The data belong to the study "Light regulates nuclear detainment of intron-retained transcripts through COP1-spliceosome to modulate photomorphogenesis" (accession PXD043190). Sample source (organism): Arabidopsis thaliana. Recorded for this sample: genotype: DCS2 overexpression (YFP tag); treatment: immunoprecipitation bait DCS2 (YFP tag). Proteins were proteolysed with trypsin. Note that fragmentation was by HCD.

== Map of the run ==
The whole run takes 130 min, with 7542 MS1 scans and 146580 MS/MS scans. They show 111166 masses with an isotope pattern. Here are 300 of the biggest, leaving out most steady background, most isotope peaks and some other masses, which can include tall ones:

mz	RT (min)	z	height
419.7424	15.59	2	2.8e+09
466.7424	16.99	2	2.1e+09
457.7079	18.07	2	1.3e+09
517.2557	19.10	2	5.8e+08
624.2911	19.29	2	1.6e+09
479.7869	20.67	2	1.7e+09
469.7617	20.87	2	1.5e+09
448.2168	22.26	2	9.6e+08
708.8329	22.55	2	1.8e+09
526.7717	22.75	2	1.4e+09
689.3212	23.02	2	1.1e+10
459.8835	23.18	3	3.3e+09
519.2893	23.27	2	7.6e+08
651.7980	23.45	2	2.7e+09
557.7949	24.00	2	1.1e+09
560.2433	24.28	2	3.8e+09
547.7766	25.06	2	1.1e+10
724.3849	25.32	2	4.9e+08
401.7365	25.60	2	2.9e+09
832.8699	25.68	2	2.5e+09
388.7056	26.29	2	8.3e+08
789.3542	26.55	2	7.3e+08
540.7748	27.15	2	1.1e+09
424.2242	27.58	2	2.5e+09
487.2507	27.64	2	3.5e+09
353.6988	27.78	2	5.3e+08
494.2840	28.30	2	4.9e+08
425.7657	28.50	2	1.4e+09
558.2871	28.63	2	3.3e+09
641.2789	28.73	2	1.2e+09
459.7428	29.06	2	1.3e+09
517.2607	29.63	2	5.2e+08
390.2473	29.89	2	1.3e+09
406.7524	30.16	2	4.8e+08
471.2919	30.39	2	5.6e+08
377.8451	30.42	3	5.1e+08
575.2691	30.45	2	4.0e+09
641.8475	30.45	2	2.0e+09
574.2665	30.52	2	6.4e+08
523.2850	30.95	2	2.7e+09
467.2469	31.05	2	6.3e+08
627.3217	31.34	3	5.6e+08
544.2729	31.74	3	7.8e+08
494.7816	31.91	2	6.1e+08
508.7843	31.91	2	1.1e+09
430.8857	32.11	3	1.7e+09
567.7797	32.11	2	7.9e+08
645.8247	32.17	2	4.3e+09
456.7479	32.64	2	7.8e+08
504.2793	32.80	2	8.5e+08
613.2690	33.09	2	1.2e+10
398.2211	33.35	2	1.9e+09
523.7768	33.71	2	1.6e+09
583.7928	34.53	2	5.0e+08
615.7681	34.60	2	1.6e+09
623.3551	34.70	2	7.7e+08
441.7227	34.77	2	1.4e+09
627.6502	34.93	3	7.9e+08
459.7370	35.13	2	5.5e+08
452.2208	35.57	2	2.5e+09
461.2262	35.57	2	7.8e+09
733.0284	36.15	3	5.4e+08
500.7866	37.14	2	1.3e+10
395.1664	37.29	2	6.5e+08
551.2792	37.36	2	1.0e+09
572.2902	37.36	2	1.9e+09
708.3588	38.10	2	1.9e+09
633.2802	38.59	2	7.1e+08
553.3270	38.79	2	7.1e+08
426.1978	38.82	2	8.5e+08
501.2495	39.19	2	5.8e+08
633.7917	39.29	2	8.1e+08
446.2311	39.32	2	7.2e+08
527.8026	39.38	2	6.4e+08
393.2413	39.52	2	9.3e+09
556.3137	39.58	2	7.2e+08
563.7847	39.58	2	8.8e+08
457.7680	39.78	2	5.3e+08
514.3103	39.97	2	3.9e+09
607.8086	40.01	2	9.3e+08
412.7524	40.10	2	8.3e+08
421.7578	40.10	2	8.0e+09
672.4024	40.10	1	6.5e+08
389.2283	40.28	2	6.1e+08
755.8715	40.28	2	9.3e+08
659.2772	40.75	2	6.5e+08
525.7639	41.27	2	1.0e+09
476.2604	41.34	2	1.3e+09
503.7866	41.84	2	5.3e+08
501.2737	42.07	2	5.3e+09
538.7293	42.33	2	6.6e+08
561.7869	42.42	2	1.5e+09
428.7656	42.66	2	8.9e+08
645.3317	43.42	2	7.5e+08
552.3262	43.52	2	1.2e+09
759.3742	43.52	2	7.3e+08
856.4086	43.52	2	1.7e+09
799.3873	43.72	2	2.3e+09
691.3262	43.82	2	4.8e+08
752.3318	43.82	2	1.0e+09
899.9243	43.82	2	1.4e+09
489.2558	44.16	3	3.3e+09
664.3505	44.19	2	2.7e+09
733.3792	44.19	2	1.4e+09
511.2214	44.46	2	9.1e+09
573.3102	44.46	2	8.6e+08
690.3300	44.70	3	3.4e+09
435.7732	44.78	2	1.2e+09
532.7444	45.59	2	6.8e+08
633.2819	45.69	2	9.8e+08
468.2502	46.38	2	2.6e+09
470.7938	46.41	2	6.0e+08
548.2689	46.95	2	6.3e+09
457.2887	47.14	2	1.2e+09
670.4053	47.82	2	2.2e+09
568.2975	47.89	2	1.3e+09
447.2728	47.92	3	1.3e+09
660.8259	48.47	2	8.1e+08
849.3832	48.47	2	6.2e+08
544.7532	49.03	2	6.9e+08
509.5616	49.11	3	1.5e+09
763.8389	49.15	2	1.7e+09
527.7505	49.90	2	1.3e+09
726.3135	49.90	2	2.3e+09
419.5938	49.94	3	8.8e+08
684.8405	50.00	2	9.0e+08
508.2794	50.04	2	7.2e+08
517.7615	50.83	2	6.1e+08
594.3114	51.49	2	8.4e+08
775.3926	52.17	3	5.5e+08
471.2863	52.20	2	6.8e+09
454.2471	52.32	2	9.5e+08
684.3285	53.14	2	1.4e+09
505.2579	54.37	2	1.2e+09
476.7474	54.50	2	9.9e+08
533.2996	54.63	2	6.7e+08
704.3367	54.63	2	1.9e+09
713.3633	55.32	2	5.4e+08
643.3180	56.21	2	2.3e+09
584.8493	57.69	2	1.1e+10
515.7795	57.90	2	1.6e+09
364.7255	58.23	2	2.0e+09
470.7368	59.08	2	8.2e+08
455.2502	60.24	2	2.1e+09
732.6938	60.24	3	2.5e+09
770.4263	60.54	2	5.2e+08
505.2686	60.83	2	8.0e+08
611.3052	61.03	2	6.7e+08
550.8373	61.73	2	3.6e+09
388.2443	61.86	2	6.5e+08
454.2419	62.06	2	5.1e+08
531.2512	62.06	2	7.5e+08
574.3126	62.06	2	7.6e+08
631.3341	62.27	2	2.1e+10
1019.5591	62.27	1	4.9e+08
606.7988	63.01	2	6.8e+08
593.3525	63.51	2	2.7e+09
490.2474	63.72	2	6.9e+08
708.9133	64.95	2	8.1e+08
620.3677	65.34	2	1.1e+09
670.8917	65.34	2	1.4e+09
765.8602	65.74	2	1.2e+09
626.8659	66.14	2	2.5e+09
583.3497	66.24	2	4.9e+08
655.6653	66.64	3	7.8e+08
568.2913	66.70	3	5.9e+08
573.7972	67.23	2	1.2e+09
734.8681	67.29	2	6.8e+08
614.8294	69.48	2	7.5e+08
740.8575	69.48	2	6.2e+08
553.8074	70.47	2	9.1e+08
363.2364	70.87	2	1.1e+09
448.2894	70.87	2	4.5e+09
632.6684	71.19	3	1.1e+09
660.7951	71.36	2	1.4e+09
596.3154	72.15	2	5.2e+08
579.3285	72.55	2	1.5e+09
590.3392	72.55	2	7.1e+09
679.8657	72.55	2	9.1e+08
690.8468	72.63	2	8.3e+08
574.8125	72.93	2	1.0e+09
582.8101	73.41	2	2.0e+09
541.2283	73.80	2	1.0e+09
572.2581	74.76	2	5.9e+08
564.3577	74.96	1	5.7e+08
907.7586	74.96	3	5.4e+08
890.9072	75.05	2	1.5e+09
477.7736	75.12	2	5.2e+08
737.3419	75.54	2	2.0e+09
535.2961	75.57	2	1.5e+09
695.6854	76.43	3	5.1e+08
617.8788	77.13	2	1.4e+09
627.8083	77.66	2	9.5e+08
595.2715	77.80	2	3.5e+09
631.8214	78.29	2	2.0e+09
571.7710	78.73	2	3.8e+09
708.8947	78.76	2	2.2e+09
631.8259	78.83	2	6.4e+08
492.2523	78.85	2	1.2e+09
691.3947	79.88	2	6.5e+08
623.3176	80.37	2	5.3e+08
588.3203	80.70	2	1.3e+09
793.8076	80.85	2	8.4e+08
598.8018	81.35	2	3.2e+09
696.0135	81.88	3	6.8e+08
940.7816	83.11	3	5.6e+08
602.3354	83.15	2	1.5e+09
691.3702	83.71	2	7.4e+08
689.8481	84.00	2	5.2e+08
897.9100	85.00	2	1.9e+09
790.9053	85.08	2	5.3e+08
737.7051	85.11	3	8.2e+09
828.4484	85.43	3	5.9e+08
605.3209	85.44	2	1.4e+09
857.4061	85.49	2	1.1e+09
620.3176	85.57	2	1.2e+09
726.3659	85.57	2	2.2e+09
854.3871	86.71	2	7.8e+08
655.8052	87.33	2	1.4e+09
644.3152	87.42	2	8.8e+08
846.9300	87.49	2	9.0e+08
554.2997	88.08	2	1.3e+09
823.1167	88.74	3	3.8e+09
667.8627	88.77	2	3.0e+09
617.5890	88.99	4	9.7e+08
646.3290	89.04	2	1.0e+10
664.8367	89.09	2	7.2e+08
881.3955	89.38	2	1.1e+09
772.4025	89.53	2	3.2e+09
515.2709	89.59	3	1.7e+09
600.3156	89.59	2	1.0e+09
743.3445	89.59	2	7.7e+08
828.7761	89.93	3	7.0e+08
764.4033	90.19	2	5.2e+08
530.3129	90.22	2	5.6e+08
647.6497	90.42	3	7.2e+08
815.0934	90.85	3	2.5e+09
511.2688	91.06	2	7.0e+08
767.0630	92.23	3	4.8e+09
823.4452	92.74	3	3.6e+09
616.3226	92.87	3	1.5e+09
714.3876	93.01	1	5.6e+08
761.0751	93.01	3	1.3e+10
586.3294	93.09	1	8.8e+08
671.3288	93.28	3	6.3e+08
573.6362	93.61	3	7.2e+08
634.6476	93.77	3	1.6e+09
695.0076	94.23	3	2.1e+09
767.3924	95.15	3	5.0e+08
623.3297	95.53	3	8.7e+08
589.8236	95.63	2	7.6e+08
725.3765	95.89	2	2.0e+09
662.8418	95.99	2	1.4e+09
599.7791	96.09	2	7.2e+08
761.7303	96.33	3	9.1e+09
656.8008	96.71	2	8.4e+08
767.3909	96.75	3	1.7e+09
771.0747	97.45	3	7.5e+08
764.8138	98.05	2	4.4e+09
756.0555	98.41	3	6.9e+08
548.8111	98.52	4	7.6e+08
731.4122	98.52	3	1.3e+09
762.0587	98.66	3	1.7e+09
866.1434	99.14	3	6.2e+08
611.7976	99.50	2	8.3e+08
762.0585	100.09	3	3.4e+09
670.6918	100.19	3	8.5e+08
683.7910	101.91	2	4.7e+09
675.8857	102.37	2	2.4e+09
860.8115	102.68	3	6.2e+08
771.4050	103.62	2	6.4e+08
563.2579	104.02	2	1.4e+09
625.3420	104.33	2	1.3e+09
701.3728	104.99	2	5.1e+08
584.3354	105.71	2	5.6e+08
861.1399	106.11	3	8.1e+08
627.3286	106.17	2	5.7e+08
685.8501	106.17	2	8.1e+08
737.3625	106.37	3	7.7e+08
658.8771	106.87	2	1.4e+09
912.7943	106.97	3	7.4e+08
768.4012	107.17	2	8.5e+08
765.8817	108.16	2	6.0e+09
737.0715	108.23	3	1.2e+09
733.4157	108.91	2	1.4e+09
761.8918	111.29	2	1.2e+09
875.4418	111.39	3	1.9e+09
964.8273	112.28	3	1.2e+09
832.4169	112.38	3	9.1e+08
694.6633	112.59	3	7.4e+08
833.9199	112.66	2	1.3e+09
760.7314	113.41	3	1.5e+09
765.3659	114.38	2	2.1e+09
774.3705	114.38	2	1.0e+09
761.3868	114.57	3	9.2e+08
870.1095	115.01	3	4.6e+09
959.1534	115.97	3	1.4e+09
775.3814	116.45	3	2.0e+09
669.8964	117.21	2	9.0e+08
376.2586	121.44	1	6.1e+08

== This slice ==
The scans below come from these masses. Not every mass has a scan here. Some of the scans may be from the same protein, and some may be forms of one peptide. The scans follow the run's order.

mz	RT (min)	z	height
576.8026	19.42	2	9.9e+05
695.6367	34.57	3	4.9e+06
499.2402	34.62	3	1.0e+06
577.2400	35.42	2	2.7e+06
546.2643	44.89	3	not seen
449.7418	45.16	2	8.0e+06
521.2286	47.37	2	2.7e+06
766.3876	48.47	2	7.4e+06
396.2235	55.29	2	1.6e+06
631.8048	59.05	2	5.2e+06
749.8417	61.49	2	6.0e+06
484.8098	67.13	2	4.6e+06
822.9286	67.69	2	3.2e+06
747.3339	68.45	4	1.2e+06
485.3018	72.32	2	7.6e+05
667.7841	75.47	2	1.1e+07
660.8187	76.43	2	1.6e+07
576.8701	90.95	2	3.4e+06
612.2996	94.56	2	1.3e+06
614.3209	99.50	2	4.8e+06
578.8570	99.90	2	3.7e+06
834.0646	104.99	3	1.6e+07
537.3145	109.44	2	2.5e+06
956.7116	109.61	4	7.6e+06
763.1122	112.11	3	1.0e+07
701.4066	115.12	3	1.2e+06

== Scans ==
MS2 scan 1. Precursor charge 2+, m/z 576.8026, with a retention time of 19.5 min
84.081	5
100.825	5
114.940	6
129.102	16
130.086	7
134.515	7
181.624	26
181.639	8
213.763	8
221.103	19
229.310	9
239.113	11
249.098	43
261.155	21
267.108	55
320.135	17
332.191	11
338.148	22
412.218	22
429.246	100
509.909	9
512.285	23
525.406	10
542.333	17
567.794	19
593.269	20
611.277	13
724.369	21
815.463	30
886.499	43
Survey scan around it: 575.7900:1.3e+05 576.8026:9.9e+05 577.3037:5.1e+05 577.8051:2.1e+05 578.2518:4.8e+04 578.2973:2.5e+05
Best match: EHASSVLPANK (99%)
From: Uracil phosphoribosyltransferase, chloroplastic (UPP, Q9M336)
Fragment annotation: 84.081 is imm K-NH3 | 129.102 is y(1)-H2O | 130.086 is y(1)-NH3 | 239.113 is a(2) | 249.098 is b(2)-H2O | 261.155 is y(2) | 267.108 is b(2) | 320.135 is b(3)-H2O | 332.191 is y(3) | 338.148 is b(3) | 412.218 is y(4)-NH3 | 429.246 is y(4) | 512.285 is y(10) 2+ | 542.333 is y(5) | 567.794 is parent-H2O 2+ | 593.269 is b(6)-H2O | 611.277 is b(6) | 724.369 is b(7) | 815.463 is y(8) | 886.499 is y(9)

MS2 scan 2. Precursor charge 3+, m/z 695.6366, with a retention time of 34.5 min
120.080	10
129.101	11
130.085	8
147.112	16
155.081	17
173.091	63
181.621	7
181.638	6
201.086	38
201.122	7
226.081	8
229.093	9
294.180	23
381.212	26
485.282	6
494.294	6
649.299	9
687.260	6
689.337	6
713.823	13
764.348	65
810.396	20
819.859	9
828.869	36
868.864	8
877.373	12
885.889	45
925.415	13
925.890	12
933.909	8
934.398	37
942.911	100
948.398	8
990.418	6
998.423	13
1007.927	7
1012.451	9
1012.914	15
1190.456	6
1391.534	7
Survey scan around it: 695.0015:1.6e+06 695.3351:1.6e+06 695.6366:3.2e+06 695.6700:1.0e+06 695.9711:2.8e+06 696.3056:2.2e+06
Best match: AENNETERESDDSNLSFK (99%)
From: NAD(P)H-quinone oxidoreductase subunit S, chloroplastic (ndhS, Q9T0A4)
Fragment annotation: 120.080 is imm F | 129.101 is y(1)-H2O | 130.085 is y(1)-NH3 | 147.112 is y(1) | 173.091 is a(2) | 201.086 is b(2) | 201.122 is internal-LS | 229.093 is internal-NN | 294.180 is y(2) | 381.212 is y(3) | 494.294 is y(4) | 649.299 is y(11) 2+ | 687.260 is b(12)-NH3 2+ | 713.823 is y(12) 2+ | 764.348 is y(13) 2+ | 810.396 is y(7) | 819.859 is y(14)-H2O 2+ | 828.869 is y(14) 2+ | 877.373 is y(15)-NH3 2+ | 885.889 is y(15) 2+ | 925.415 is y(8) | 933.909 is y(16)-H2O 2+ | 934.398 is y(16)-NH3 2+ | 942.911 is y(16) 2+ | 998.423 is y(17)-H2O 2+ | 1012.451 is y(9)

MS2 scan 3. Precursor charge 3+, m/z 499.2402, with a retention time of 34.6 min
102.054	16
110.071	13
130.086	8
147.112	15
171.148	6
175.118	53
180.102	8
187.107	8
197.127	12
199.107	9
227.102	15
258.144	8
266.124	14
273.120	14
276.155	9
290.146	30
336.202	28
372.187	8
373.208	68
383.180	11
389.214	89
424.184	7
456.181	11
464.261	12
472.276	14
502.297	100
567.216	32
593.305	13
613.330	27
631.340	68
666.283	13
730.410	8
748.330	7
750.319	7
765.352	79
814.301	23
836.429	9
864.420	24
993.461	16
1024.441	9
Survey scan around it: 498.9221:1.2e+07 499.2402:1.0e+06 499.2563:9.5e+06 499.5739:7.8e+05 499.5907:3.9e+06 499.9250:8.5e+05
Best match: LM[+15.9949]DHEDGPLVPEK (99%)
From: Probable methyltransferase PMT14 (At4g18030, Q94EJ6)
Fragment annotation: 102.054 is imm E | 110.071 is imm H | 130.086 is y(1)-NH3 | 147.112 is y(1) | 187.107 is y(3) 2+ | 197.127 is b(2)-CH4SO | 258.144 is y(2)-H2O | 276.155 is y(2) | 373.208 is y(3) | 456.181 is b(8) 2+ | 472.276 is y(4) | 814.301 is b(7) | 1024.441 is b(9)
Likely also present: VVHQEGDVEIVDR, 3+, precursor 498.92. Ions: 175.118 is y(1) | 290.146 is y(2) | 336.202 is b(3) | 389.214 is y(3) | 464.261 is b(4) | 502.297 is y(4) | 593.305 is b(5) | 631.340 is y(5) | 730.410 is y(6) | 765.352 is b(7) | 864.420 is b(8) | 993.461 is b(9)

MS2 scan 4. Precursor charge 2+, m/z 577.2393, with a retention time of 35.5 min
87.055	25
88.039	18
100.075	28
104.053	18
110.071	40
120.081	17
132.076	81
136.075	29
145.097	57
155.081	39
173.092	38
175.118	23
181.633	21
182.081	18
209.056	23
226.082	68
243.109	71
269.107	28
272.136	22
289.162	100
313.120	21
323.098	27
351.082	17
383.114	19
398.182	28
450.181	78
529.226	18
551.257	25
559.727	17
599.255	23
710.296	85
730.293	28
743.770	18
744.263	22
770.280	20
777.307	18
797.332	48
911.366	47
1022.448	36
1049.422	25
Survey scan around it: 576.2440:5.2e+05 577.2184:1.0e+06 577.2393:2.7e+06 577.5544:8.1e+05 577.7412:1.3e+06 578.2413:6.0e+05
Best match: NQNSPYHMY (99%)
From: NAD(P)H-quinone oxidoreductase subunit S, chloroplastic (ndhS, Q9T0A4)
Fragment annotation: 87.055 is a(1) | 104.053 is imm M | 110.071 is imm H | 136.075 is imm Y | 182.081 is y(1) | 226.082 is b(2)-NH3 | 243.109 is b(2) | 313.120 is y(2) | 398.182 is internal-PYH | 450.181 is y(3) | 529.226 is internal-PYHM | 710.296 is y(5) | 797.332 is y(6) | 911.366 is y(7)

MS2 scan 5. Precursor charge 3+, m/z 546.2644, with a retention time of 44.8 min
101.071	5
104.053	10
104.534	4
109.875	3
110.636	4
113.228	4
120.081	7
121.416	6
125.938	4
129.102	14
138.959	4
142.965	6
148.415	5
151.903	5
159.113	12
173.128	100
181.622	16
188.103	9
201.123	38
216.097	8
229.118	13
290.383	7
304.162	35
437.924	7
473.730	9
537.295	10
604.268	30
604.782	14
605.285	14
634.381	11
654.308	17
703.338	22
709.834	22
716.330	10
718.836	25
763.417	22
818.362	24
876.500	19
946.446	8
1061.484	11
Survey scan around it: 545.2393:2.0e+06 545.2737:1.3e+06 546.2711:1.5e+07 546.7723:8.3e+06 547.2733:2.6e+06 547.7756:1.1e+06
Best match: TVEVFDKDVGQDER (99%)
From: Calcium-dependent lipid-binding protein (CLB, Q9LEX1)
Fragment annotation: 101.071 is imm Q | 120.081 is imm F | 173.128 is a(2) | 201.123 is b(2) | 229.118 is internal-VE | 304.162 is y(2) | 473.730 is y(8) 2+ | 604.268 is y(5) | 604.782 is y(10) 2+ | 605.285 is y(10) 2+ 13C | 654.308 is y(11) 2+ | 703.338 is y(6) | 709.834 is y(12)-H2O 2+ | 718.836 is y(12) 2+ | 818.362 is y(7) | 946.446 is y(8) | 1061.484 is y(9)

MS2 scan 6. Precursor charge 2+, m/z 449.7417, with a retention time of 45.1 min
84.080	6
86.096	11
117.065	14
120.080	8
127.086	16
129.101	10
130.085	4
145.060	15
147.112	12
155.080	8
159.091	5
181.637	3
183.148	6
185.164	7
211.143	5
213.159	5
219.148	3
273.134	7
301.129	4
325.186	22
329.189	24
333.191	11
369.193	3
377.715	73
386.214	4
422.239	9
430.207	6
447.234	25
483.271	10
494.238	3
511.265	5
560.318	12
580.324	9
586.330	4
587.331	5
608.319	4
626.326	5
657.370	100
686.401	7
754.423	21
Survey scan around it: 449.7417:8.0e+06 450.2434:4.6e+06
Best match: SGPPINWK (99%)
From: Probable methyltransferase PMT14 (At4g18030, Q94EJ6) (or a close relative)
Fragment annotation: 84.080 is imm K-NH3 | 86.096 is imm L/I | 117.065 is a(2) | 127.086 is internal-GP-CO | 129.101 is y(1)-H2O | 130.085 is y(1)-NH3 | 145.060 is b(2) | 147.112 is y(1) | 155.080 is internal-GP | 159.091 is imm W | 183.148 is internal-PI-CO | 211.143 is internal-PI | 273.134 is internal-NW-CO | 301.129 is internal-NW | 325.186 is internal-PIN | 329.189 is y(5) 2+ | 333.191 is y(2) | 377.715 is y(6) 2+ | 422.239 is internal-PPIN | 430.207 is y(3)-NH3 | 447.234 is y(3) | 511.265 is internal-PINW | 560.318 is y(4) | 608.319 is internal-PPINW | 657.370 is y(5) | 754.423 is y(6)

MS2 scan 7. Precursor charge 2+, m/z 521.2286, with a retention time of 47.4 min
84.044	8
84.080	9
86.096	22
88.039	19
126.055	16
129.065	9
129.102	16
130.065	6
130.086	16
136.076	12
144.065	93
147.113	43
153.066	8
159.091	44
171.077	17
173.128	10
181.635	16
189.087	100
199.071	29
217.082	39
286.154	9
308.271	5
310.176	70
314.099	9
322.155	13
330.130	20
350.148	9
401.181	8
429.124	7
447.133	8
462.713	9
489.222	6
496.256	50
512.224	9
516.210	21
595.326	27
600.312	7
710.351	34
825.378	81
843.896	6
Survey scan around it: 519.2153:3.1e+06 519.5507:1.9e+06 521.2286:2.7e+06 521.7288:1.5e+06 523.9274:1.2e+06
Best match: DTDDVWYK (99%)
From: Probable methyltransferase PMT14 (At4g18030, Q94EJ6) (or a close relative)
Fragment annotation: 84.080 is imm K-NH3 | 88.039 is a(1) | 129.102 is y(1)-H2O | 130.086 is y(1)-NH3 | 136.076 is imm Y | 147.113 is y(1) | 159.091 is imm W | 189.087 is a(2) | 199.071 is b(2)-H2O | 217.082 is b(2) | 286.154 is internal-VW | 310.176 is y(2) | 314.099 is b(3)-H2O | 322.155 is internal-WY-CO | 330.130 is internal-DDV | 350.148 is internal-WY | 401.181 is internal-DVW | 429.124 is b(4)-H2O | 447.133 is b(4) | 496.256 is y(3) | 512.224 is parent-H2O 2+ | 516.210 is internal-DDVW | 595.326 is y(4) | 710.351 is y(5) | 825.378 is y(6)

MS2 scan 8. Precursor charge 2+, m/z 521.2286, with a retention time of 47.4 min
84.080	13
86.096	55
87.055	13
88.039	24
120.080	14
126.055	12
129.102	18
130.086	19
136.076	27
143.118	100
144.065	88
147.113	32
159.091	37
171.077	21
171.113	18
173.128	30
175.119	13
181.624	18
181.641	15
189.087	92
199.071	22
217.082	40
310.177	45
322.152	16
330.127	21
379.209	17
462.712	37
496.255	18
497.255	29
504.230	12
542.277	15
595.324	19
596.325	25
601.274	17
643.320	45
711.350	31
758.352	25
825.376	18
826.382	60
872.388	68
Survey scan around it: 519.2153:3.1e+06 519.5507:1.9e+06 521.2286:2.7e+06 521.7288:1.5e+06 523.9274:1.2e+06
Same precursor as scan 7 and at about the same time. Shared peaks include that scan's b(2), y(1), y(2), y(3), y(4) and y(6).
Best match: DTDDVWYK (99%)
From: Probable methyltransferase PMT14 (At4g18030, Q94EJ6) (or a close relative)
Fragment annotation: 84.080 is imm K-NH3 | 88.039 is a(1) | 129.102 is y(1)-H2O | 130.086 is y(1)-NH3 | 136.076 is imm Y | 147.113 is y(1) | 159.091 is imm W | 189.087 is a(2) | 199.071 is b(2)-H2O | 217.082 is b(2) | 310.177 is y(2) | 330.127 is internal-DDV | 496.255 is y(3) | 595.324 is y(4) | 825.376 is y(6)

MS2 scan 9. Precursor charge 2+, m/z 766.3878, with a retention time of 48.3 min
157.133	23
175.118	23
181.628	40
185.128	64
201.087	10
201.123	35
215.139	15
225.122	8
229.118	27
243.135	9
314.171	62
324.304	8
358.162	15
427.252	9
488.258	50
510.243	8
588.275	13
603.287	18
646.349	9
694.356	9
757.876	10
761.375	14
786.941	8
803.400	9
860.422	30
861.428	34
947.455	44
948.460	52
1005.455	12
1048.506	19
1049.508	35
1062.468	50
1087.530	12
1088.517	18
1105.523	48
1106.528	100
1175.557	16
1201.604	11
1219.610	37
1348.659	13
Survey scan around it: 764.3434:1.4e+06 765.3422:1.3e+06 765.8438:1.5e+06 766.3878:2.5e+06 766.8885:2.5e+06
Best match: LAELGTSGSLDGQQR (99%)
From: Eukaryotic translation initiation factor 2 subunit beta (EIF2B, Q41969)
Fragment annotation: 157.133 is a(2) | 175.118 is y(1) | 185.128 is b(2) | 201.087 is internal-AE | 201.123 is internal-SL | 215.139 is internal-EL-CO | 225.122 is internal-EL-H2O | 229.118 is internal-LD | 243.135 is internal-EL | 314.171 is b(3) | 427.252 is b(4) | 488.258 is y(4) | 603.287 is y(5) | 757.876 is parent-NH3 2+ | 803.400 is y(7) | 860.422 is y(8) | 947.455 is y(9) | 948.460 is y(9) 13C | 1048.506 is y(10) | 1105.523 is y(11)

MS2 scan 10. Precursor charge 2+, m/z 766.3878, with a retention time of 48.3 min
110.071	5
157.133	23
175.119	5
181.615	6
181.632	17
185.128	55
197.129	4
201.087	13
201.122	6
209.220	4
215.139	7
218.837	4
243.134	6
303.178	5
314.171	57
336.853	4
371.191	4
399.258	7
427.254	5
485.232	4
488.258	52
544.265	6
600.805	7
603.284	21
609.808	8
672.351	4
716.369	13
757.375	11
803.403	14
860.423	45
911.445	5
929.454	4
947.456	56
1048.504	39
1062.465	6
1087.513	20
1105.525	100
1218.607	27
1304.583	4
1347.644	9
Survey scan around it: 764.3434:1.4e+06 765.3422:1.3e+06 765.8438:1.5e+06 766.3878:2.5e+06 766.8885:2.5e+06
Same precursor as scan 9 and at about the same time. The peaks in common include scan 9's y(1), y(4), y(5), y(7), y(8), y(9), y(10) and y(11).
Best match: LAELGTSGSLDGQQR (99%)
From: Eukaryotic translation initiation factor 2 subunit beta (EIF2B, Q41969)
Fragment annotation: 157.133 is a(2) | 175.119 is y(1) | 185.128 is b(2) | 201.087 is internal-AE | 201.122 is internal-SL | 215.139 is internal-EL-CO | 243.134 is internal-EL | 303.178 is y(2) | 314.171 is b(3) | 371.191 is internal-AELG | 399.258 is a(4) | 427.254 is b(4) | 488.258 is y(4) | 544.265 is y(11)-H2O 2+ | 600.805 is y(12)-H2O 2+ | 603.284 is y(5) | 609.808 is y(12) 2+ | 672.351 is b(7) | 716.369 is y(6) | 803.403 is y(7) | 860.423 is y(8) | 929.454 is y(9)-H2O | 947.456 is y(9) | 1048.504 is y(10) | 1087.513 is y(11)-H2O | 1105.525 is y(11) | 1218.607 is y(12) | 1347.644 is y(13)

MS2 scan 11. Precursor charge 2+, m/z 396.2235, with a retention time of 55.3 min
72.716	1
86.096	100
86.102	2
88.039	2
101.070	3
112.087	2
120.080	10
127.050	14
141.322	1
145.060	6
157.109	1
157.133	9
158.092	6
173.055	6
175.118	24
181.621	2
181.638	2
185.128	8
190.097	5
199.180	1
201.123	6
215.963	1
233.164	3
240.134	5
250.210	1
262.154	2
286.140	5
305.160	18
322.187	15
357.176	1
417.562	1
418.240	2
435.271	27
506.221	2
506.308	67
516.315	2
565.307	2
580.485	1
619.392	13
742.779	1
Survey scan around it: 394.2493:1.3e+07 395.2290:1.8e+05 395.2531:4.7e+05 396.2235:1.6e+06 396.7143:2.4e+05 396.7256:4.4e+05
Best match: GDIAIFR (99%)
From: Probable methyltransferase PMT14 (At4g18030, Q94EJ6)
Fragment annotation: 86.096 is imm L/I | 88.039 is imm D | 112.087 is imm R-NH3 | 120.080 is imm F | 145.060 is a(2) | 157.109 is y(1)-H2O | 157.133 is internal-IA-CO | 158.092 is y(1)-NH3 | 173.055 is b(2) | 175.118 is y(1) | 185.128 is internal-IA | 286.140 is b(3) | 305.160 is y(2)-NH3 | 322.187 is y(2) | 357.176 is b(4) | 418.240 is y(3)-NH3 | 435.271 is y(3) | 506.308 is y(4) | 619.392 is y(5)

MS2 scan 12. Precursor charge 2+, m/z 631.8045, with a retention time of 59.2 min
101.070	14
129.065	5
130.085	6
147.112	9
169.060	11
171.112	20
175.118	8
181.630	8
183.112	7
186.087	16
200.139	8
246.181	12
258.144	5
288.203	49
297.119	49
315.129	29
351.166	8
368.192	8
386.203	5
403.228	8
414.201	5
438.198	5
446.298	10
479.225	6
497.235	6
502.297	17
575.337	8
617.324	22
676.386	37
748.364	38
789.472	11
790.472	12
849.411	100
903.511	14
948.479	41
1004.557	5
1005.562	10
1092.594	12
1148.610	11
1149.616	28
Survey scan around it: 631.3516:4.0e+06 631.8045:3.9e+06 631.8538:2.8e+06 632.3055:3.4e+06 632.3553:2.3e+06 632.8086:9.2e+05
Best match: EGQVTMDVDLR (99%)
From: Calcium-dependent lipid-binding protein (CLB, Q9LEX1)
Fragment annotation: 101.070 is imm Q | 169.060 is b(2)-H2O | 175.118 is y(1) | 186.087 is internal-GQ | 288.203 is y(2) | 297.119 is b(3)-H2O | 315.129 is b(3) | 386.203 is y(3)-NH3 | 403.228 is y(3) | 414.201 is b(4) | 497.235 is b(5)-H2O | 502.297 is y(4) | 617.324 is y(5) | 748.364 is y(6) | 849.411 is y(7) | 948.479 is y(8)
Likely also present: IGSTNITESIVK, 2+, precursor 631.35. Ions: 147.112 is y(1) | 171.112 is b(2) | 246.181 is y(2) | 258.144 is b(3) | 446.298 is y(4) | 575.337 is y(5) | 676.386 is y(6) | 789.472 is y(7) | 903.511 is y(8) | 1004.557 is y(9) | 1148.610 is y(11)

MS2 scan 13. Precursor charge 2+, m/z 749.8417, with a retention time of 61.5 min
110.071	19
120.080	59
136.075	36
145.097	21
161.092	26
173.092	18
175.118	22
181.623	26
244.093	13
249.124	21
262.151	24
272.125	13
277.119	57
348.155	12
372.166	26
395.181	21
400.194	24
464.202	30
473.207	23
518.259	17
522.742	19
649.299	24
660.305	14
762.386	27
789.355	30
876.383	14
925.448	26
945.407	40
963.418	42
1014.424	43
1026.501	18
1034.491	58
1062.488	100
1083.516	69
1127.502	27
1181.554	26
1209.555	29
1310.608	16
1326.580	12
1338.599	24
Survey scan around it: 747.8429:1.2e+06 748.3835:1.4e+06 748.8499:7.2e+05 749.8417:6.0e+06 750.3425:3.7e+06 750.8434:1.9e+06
Best match: TANEGTYLMEVDR (99%)
From: Probable methyltransferase PMT14 (At4g18030, Q94EJ6)
Fragment annotation: 136.075 is imm Y | 145.097 is a(2) | 173.092 is b(2) | 175.118 is y(1) | 473.207 is b(5) | 518.259 is y(4) | 649.299 is y(5) | 762.386 is y(6) | 925.448 is y(7) | 963.418 is b(9)-H2O | 1026.501 is y(8) | 1083.516 is y(9) | 1181.554 is a(11) | 1209.555 is b(11) | 1326.580 is y(11)

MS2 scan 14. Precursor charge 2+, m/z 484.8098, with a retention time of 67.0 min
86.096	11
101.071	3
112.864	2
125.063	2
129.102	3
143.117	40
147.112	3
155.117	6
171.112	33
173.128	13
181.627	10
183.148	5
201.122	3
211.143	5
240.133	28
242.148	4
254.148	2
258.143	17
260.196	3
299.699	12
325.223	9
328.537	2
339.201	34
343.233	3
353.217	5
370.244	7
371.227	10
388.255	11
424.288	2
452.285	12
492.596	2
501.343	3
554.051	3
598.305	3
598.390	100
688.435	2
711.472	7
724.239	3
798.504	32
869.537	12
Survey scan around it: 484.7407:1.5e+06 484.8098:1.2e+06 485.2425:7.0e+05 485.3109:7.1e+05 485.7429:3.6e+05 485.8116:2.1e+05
Best match: VASIPIQLK (99%)
From: Calcium-dependent lipid-binding protein (CLB, Q9LEX1)
Fragment annotation: 86.096 is imm L/I | 101.071 is imm Q | 129.102 is y(1)-H2O | 143.117 is a(2) | 147.112 is y(1) | 171.112 is b(2) | 173.128 is internal-SI-CO | 183.148 is internal-IP-CO | 201.122 is internal-SI | 211.143 is internal-IP | 240.133 is b(3)-H2O | 242.148 is internal-IQ | 258.143 is b(3) | 260.196 is y(2) | 299.699 is y(5) 2+ | 339.201 is internal-PIQ | 343.233 is a(4) | 353.217 is b(4)-H2O | 370.244 is y(3)-H2O | 371.227 is b(4) | 388.255 is y(3) | 452.285 is internal-IPIQ | 501.343 is y(4) | 598.390 is y(5) | 711.472 is y(6) | 798.504 is y(7) | 869.537 is y(8)

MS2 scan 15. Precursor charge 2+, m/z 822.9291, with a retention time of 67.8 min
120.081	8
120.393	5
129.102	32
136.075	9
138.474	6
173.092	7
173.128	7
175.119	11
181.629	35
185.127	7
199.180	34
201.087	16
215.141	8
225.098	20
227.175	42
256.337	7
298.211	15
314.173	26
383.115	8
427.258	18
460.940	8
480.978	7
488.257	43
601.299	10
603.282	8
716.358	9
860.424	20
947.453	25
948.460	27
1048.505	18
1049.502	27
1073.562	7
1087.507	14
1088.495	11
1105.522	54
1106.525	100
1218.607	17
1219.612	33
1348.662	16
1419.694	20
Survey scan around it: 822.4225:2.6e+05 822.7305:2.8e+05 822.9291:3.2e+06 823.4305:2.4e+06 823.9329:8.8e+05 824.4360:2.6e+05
Against scan 9, the neutral mass is about 113.08 Da heavier. Recurring here: scan 9's y(1), y(4), y(5), y(8), y(9), y(10) and y(11). Moved by the same mass: scan 9's b(2) to 298.211 (b(3) here), b(3) to 427.258 (b(4) here).
Best match: LLAELGTSGSLDGQQR (99%)
From: Eukaryotic translation initiation factor 2 subunit beta (EIF2B, Q41969)
Fragment annotation: 173.092 is internal-AE-CO | 175.119 is y(1) | 185.127 is internal-LA | 199.180 is a(2) | 201.087 is internal-AE | 227.175 is b(2) | 298.211 is b(3) | 314.173 is internal-LAE | 427.258 is b(4) | 488.257 is y(4) | 601.299 is y(12)-NH3 2+ | 603.282 is y(5) | 860.424 is y(8) | 947.453 is y(9) | 948.460 is y(9) 13C | 1048.505 is y(10) | 1087.507 is y(11)-H2O | 1088.495 is y(11)-NH3 | 1105.522 is y(11) | 1218.607 is y(12)

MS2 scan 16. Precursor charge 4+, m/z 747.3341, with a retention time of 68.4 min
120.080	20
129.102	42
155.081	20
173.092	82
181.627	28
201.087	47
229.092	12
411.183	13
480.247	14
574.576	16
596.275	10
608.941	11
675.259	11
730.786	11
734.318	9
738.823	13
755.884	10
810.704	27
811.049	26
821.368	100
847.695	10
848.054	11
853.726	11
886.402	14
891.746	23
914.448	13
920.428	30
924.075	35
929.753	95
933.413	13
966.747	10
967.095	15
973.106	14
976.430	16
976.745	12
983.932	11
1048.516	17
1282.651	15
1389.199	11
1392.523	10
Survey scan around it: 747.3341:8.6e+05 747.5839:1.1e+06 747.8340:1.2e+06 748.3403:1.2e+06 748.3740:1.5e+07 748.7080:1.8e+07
Against scan 2, the neutral mass is about 901.42 Da heavier. Recurring here: scan 2's b(2). Moved by the same mass: scan 2's y(1) to 1048.516 (y(9) here), y(3) to 1282.651 (y(11) here).
Best match: AENNETERESDDSNLSFKVPEDGFEK (60%)
From: NAD(P)H-quinone oxidoreductase subunit S, chloroplastic (ndhS, Q9T0A4), if the peptide is right
Fragment annotation: 120.080 is imm F | 129.102 is y(1)-H2O | 173.092 is a(2) | 201.087 is b(2) | 411.183 is y(7) 2+ | 480.247 is y(4) | 675.259 is internal-PEDGFE | 730.786 is b(13)-NH3 2+ | 821.368 is y(7) | 920.428 is y(8) | 1048.516 is y(9) | 1282.651 is y(11)

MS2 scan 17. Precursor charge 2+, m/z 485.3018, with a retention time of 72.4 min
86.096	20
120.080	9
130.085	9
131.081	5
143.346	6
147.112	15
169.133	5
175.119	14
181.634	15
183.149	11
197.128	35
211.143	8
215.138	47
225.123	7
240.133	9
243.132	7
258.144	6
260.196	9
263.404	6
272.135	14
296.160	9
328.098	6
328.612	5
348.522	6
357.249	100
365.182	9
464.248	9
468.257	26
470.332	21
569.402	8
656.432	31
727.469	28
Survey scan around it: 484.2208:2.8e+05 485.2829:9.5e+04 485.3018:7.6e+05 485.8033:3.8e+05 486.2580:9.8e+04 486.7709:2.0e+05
Best match: ELASVIPIK (99%)
From: Probable methyltransferase PMT14 (At4g18030, Q94EJ6)
Fragment annotation: 86.096 is imm L/I | 130.085 is y(1)-NH3 | 147.112 is y(1) | 183.149 is internal-IP-CO | 211.143 is internal-IP | 215.138 is a(2) | 225.123 is b(2)-H2O | 240.133 is internal-ASV-H2O | 243.132 is b(2) | 258.144 is internal-ASV | 260.196 is y(2) | 296.160 is b(3)-H2O | 357.249 is y(3) | 470.332 is y(4) | 569.402 is y(5) | 656.432 is y(6) | 727.469 is y(7)

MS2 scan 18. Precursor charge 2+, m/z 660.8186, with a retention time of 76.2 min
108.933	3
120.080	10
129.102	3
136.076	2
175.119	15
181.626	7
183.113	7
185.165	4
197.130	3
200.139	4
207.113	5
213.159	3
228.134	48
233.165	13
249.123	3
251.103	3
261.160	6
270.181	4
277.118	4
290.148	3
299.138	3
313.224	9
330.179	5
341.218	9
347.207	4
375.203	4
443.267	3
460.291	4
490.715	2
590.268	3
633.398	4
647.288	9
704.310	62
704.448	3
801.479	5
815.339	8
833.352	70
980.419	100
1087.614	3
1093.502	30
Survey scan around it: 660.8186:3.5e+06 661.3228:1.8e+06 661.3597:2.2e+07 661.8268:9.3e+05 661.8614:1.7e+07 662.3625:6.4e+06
Best match: AGVLFEGGNWDR (99%)
From: NAD(P)H-quinone oxidoreductase subunit S, chloroplastic (ndhS, Q9T0A4)
Fragment annotation: 120.080 is imm F | 175.119 is y(1) | 185.165 is internal-VL-CO | 200.139 is a(3) | 213.159 is internal-VL | 228.134 is b(3) | 233.165 is internal-LF-CO | 249.123 is internal-FE-CO | 261.160 is internal-LF | 270.181 is internal-GVL | 277.118 is internal-FE | 290.148 is y(2) | 313.224 is a(4) | 341.218 is b(4) | 490.715 is y(8) 2+ | 590.268 is y(4) | 647.288 is y(5) | 704.310 is y(6) | 815.339 is y(7)-H2O | 833.352 is y(7) | 980.419 is y(8) | 1093.502 is y(9)

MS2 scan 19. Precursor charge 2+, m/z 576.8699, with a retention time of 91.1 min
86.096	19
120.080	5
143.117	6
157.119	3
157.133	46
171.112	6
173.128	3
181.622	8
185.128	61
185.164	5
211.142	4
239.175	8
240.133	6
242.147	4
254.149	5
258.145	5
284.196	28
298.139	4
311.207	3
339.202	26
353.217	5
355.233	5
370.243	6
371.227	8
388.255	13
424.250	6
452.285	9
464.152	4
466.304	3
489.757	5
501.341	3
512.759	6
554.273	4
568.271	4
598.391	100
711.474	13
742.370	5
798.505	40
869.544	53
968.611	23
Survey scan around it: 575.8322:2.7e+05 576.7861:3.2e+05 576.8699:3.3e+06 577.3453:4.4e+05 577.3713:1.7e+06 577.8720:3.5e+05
Relative to scan 14, this peptide measures about 184.12 Da heavier. Shared peaks include scan 14's y(3), y(4), y(5), y(6), y(7) and y(8). Moved by the same mass: scan 14's b(2) to 355.233 (b(4) here).
Best match: ALVASIPIQLK (99%)
From: Calcium-dependent lipid-binding protein (CLB, Q9LEX1)
Fragment annotation: 86.096 is imm L/I | 143.117 is internal-VA-CO | 157.133 is a(2) | 171.112 is internal-VA | 185.128 is b(2) | 211.142 is internal-IP | 240.133 is internal-VAS-H2O | 258.145 is internal-VAS | 284.196 is b(3) | 339.202 is internal-PIQ | 355.233 is b(4) | 370.243 is y(3)-H2O | 371.227 is y(3)-NH3 | 388.255 is y(3) | 424.250 is b(5)-H2O | 452.285 is internal-IPIQ | 501.341 is y(4) | 598.391 is y(5) | 711.474 is y(6) | 798.505 is y(7) | 869.544 is y(8) | 968.611 is y(9)

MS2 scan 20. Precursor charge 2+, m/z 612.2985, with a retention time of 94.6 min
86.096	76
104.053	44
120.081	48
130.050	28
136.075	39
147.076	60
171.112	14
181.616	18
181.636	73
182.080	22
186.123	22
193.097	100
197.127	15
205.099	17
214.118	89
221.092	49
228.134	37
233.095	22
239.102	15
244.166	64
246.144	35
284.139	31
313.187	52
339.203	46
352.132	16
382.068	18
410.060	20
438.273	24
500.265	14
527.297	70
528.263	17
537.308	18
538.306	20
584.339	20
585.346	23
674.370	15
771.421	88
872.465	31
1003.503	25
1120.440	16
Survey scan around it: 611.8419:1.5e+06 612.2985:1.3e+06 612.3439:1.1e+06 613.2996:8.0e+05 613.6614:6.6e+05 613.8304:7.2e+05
Best match: GYMTPFPWPK (99%)
From: Probable methyltransferase PMT14 (At4g18030, Q94EJ6)
Fragment annotation: 104.053 is imm M | 120.081 is imm F | 136.075 is imm Y | 193.097 is a(2) | 205.099 is internal-MT-CO | 221.092 is b(2) | 233.095 is internal-MT | 244.166 is y(2) | 284.139 is internal-PW | 352.132 is b(3) | 527.297 is y(4) | 528.263 is internal-PFPW | 674.370 is y(5) | 771.421 is y(6) | 872.465 is y(7) | 1003.503 is y(8)

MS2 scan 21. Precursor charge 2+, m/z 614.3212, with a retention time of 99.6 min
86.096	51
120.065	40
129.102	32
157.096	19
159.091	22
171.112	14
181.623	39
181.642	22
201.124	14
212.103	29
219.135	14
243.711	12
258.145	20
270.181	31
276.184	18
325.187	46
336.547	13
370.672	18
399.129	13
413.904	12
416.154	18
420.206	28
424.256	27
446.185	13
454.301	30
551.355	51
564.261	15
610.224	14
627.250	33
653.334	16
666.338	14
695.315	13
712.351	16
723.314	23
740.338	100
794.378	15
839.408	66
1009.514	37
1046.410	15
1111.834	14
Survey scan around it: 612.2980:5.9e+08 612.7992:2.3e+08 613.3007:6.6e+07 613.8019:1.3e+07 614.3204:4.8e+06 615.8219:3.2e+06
Best match: WGGDPNIVLGVT (99%)
From: Calcium-dependent lipid-binding protein (CLB, Q9LEX1)
Fragment annotation: 86.096 is imm L/I | 120.065 is y(1) | 129.102 is internal-GV-CO | 157.096 is internal-GV | 159.091 is imm W | 171.112 is internal-LG | 201.124 is y(2)-H2O | 212.103 is internal-PN | 219.135 is y(2) | 258.145 is y(3)-H2O | 270.181 is internal-VLG | 325.187 is internal-PNI | 416.154 is b(4) | 424.256 is internal-PNIV | 610.224 is b(6)-NH3 | 627.250 is b(6) | 723.314 is b(7)-NH3 | 740.338 is b(7) | 839.408 is b(8) | 1009.514 is b(10)

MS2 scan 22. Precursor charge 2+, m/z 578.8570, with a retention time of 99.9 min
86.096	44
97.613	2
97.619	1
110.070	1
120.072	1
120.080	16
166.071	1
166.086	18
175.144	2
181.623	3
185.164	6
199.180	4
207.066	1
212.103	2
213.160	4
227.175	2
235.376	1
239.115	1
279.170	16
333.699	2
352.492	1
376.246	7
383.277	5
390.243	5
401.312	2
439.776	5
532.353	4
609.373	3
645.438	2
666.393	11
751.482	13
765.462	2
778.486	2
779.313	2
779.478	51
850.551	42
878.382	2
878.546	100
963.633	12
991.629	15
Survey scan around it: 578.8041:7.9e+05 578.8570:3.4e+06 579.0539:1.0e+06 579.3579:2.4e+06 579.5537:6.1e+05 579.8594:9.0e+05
Best match: ILRPEGIVIF (99%)
From: Probable methyltransferase PMT14 (At4g18030, Q94EJ6)
Fragment annotation: 86.096 is imm L/I | 120.080 is imm F | 166.086 is y(1) | 185.164 is internal-IV-CO | 199.180 is a(2) | 213.160 is internal-IV | 227.175 is b(2) | 279.170 is y(2) | 333.699 is b(6) 2+ | 383.277 is b(3) | 390.243 is b(7) 2+ | 439.776 is b(8) 2+ | 609.373 is b(5) | 666.393 is b(6) | 751.482 is a(7) | 779.478 is b(7) | 850.551 is a(8) | 878.546 is b(8) | 963.633 is a(9) | 991.629 is b(9)

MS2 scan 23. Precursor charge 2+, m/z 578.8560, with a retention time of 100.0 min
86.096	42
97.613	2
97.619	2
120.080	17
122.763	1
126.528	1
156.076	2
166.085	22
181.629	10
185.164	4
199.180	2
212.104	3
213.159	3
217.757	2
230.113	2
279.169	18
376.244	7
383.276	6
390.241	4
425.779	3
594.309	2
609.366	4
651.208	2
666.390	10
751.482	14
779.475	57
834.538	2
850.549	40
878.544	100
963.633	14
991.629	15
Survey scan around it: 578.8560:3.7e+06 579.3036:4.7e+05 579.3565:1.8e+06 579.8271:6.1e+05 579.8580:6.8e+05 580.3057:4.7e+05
Same precursor as scan 22 and at about the same time. The peaks in common include scan 22's b(5), b(6), b(7), b(7) 2+, b(8), b(9), y(1) and y(2).
Best match: ILRPEGIVIF (99%)
From: Probable methyltransferase PMT14 (At4g18030, Q94EJ6)
Fragment annotation: 86.096 is imm L/I | 120.080 is imm F | 166.085 is y(1) | 185.164 is internal-IV-CO | 199.180 is a(2) | 213.159 is internal-IV | 279.169 is y(2) | 383.276 is b(3) | 390.241 is b(7) 2+ | 609.366 is b(5) | 666.390 is b(6) | 751.482 is a(7) | 779.475 is b(7) | 850.549 is a(8) | 878.544 is b(8) | 963.633 is a(9) | 991.629 is b(9)

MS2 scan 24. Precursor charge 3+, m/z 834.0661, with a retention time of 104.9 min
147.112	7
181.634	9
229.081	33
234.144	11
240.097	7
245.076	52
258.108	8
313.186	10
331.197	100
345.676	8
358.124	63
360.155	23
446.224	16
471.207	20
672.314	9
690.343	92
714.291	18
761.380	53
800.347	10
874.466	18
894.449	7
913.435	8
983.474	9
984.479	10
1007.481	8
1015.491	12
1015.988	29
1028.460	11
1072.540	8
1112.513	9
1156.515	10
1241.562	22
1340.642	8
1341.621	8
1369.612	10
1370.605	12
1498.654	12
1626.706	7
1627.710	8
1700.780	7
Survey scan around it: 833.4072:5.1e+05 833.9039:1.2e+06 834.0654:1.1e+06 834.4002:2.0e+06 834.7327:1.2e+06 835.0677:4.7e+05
Best match: [+42.0106]-ADEINEIREEQEQLAPFDPSK (99%)
From: Eukaryotic translation initiation factor 2 subunit beta (EIF2B, Q41969)
Fragment annotation: 147.112 is y(1) | 229.081 is b(2) | 234.144 is y(2) | 240.097 is internal-EQ-H2O | 245.076 is internal-DE | 258.108 is internal-EQ | 313.186 is y(3)-H2O | 331.197 is y(3) | 345.676 is y(6) 2+ | 358.124 is b(3) | 360.155 is internal-PFD | 446.224 is y(4) | 471.207 is b(4) | 690.343 is y(6) | 714.291 is b(6) | 761.380 is y(7) | 874.466 is y(8) | 983.474 is b(8) | 984.479 is b(8) 13C | 1015.491 is y(17) 2+ | 1015.988 is y(17) 2+ 13C | 1112.513 is b(9) | 1241.562 is b(10) | 1341.621 is a(11) | 1369.612 is b(11) | 1370.605 is b(11) 13C | 1498.654 is b(12) | 1626.706 is b(13) | 1627.710 is b(13) 13C

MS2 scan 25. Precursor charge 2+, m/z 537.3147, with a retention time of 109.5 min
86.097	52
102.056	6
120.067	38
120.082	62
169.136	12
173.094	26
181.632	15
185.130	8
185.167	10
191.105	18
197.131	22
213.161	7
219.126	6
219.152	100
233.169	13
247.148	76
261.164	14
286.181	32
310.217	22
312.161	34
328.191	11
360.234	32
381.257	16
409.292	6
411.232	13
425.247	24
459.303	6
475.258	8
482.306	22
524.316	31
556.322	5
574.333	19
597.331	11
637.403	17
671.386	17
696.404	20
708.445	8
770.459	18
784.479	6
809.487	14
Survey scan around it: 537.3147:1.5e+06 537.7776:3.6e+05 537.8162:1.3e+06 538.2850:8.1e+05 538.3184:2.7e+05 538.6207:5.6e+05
Best match: VFLVDPVLAT (99%)
From: Uracil phosphoribosyltransferase, chloroplastic (UPP, Q9M336)
Fragment annotation: 86.097 is imm L/I | 102.056 is y(1)-H2O | 120.067 is y(1) | 120.082 is imm F | 169.136 is internal-PV-CO | 173.094 is y(2)-H2O | 185.130 is internal-LA | 185.167 is internal-LV-CO | 191.105 is y(2) | 197.131 is internal-PV | 213.161 is internal-LV | 219.152 is a(2) | 233.169 is internal-FL-CO | 247.148 is b(2) | 261.164 is internal-FL | 286.181 is y(3)-H2O | 310.217 is internal-PVL | 312.161 is internal-VDP | 328.191 is internal-LVD | 360.234 is b(3) | 381.257 is internal-PVLA | 411.232 is internal-VDPV | 425.247 is internal-LVDP | 459.303 is b(4) | 475.258 is internal-FLVD | 482.306 is y(5)-H2O | 556.322 is b(5)-H2O | 574.333 is b(5) | 597.331 is y(6)-H2O | 671.386 is b(6) | 696.404 is y(7)-H2O | 770.459 is b(7) | 809.487 is y(8)-H2O

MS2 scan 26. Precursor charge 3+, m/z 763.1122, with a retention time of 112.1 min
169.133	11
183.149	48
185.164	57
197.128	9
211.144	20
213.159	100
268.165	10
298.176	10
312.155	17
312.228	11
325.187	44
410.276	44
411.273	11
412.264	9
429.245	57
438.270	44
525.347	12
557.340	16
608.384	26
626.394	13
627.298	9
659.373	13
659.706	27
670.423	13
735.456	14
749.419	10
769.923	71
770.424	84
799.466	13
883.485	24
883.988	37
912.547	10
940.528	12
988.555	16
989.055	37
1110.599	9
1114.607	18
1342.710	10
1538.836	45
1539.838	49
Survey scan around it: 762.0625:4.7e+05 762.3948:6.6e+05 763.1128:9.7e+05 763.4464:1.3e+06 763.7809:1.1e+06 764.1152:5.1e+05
Best match: IVVPIGGIPVDLSDLELKPQGK (99%)
From: Calcium-dependent lipid-binding protein (CLB, Q9LEX1)
Fragment annotation: 169.133 is internal-VP-CO | 183.149 is internal-PI-CO | 185.164 is a(2) | 197.128 is internal-VP | 211.144 is internal-PI | 213.159 is b(2) | 268.165 is internal-PIG | 312.155 is internal-PVD | 312.228 is b(3) | 325.187 is internal-PIGG | 429.245 is y(4) | 438.270 is internal-PIGGI | 557.340 is y(5) | 627.298 is internal-PVDLSD | 659.373 is y(19) 3+ | 659.706 is y(19) 3+ 13C | 670.423 is y(6) | 769.923 is y(14) 2+ | 770.424 is y(14) 2+ 13C | 799.466 is y(7) | 883.485 is y(17) 2+ | 883.988 is y(17) 2+ 13C | 912.547 is y(8) | 988.555 is y(19) 2+ | 1114.607 is y(10) | 1342.710 is y(12) | 1538.836 is y(14) | 1539.838 is y(14) 13C

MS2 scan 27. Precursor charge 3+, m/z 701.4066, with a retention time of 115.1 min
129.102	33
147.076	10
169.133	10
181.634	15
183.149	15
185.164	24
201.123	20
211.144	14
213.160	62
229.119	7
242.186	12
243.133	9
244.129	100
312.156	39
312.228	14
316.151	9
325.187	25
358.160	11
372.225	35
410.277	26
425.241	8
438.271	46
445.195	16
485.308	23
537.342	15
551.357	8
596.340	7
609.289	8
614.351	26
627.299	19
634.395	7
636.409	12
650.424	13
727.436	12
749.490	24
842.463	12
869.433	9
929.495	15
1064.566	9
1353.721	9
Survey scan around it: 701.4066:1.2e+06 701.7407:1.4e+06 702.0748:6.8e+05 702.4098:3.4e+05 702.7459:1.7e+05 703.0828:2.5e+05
Against scan 26, this peptide measures about 185.12 Da lighter. Recurring here: that scan's b(2) and b(3). Shifted by that mass: scan 26's y(4) to 244.129 (y(2) here), y(5) to 372.225 (y(3) here), y(6) to 485.308 (y(4) here), y(7) to 614.351 (y(5) here), y(8) to 727.436 (y(6) here).
Best match: IVVPIGGIPVDLSDLELKPQ (99%)
From: Calcium-dependent lipid-binding protein (CLB, Q9LEX1)
Fragment annotation: 147.076 is y(1) | 183.149 is internal-PI-CO | 185.164 is a(2) | 201.123 is internal-LS | 211.144 is internal-PI | 213.160 is b(2) | 229.119 is internal-DL | 242.186 is internal-LK | 243.133 is internal-LE | 244.129 is y(2) | 312.156 is internal-PVD | 312.228 is b(3) | 316.151 is internal-DLS | 325.187 is internal-PIGG | 358.160 is internal-DLE | 372.225 is y(3) | 425.241 is internal-IPVD | 438.271 is internal-PIGGI | 445.195 is internal-SDLE | 485.308 is y(4) | 596.340 is y(5)-H2O | 614.351 is y(5) | 627.299 is internal-PVDLSD | 636.409 is b(7) | 727.436 is y(6) | 749.490 is b(8) | 842.463 is y(7) | 929.495 is y(8) | 1353.721 is y(12)

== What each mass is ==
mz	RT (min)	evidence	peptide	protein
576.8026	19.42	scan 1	EHASSVLPANK	UPP
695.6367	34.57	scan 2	AENNETERESDDSNLSFK	ndhS
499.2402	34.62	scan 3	LM[+15.9949]DHEDGPLVPEK	At4g18030
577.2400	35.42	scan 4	NQNSPYHMY	ndhS
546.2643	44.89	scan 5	TVEVFDKDVGQDER	CLB
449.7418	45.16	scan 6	SGPPINWK	At4g18030 (or a close relative)
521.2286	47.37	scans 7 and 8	DTDDVWYK	At4g18030 (or a close relative)
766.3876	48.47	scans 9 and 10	LAELGTSGSLDGQQR	EIF2B
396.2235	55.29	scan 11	GDIAIFR	At4g18030
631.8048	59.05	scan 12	EGQVTMDVDLR	CLB
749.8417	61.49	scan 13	TANEGTYLMEVDR	At4g18030
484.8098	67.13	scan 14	VASIPIQLK	CLB
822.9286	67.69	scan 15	LLAELGTSGSLDGQQR	EIF2B
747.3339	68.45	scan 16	AENNETERESDDSNLSFKVPEDGFEK (uncertain)	ndhS, if the peptide is right
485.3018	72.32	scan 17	ELASVIPIK	At4g18030
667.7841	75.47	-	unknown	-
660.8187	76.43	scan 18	AGVLFEGGNWDR	ndhS
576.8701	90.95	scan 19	ALVASIPIQLK	CLB
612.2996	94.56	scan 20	GYMTPFPWPK	At4g18030
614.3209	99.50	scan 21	WGGDPNIVLGVT	CLB
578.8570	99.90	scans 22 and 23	ILRPEGIVIF	At4g18030
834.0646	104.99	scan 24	[+42.0106]-ADEINEIREEQEQLAPFDPSK	EIF2B
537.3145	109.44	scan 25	VFLVDPVLAT	UPP
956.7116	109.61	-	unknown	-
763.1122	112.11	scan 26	IVVPIGGIPVDLSDLELKPQGK	CLB
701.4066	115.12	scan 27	IVVPIGGIPVDLSDLELKPQ	CLB

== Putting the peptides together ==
- Scans 1 and 25: 2 peptides of Uracil phosphoribosyltransferase, chloroplastic (UPP, Q9M336). These scans cover residues 165-175 and 207-216 of its 296 residues.
- Scans 2, 4 and 18: 3 peptides of NAD(P)H-quinone oxidoreductase subunit S, chloroplastic (ndhS, Q9T0A4). These scans cover residues 88-105, 179-187 and 199-210 of its 250 residues. Scan 16 may belong here too.
- Scans 3, 6, 7, 8, 11, 13, 17, 20, 22 and 23: 8 peptides of Probable methyltransferase PMT14 (At4g18030, Q94EJ6). These scans cover residues 135-144, 195-203, 284-296, 307-314, 350-356, 377-384, 550-559 and 582-594 of its 621 residues. 2 of the peptides could also come from a close relative.
- Scans 5, 12, 14, 19, 21, 26 and 27: 7 peptides of Calcium-dependent lipid-binding protein (CLB, Q9LEX1). These scans cover residues 135-168, 243-264 and 328-341 of its 510 residues.
- Scans 9, 10, 15 and 24: 3 peptides of Eukaryotic translation initiation factor 2 subunit beta (EIF2B, Q41969). These scans cover residues 2-22 and 181-196 of its 268 residues.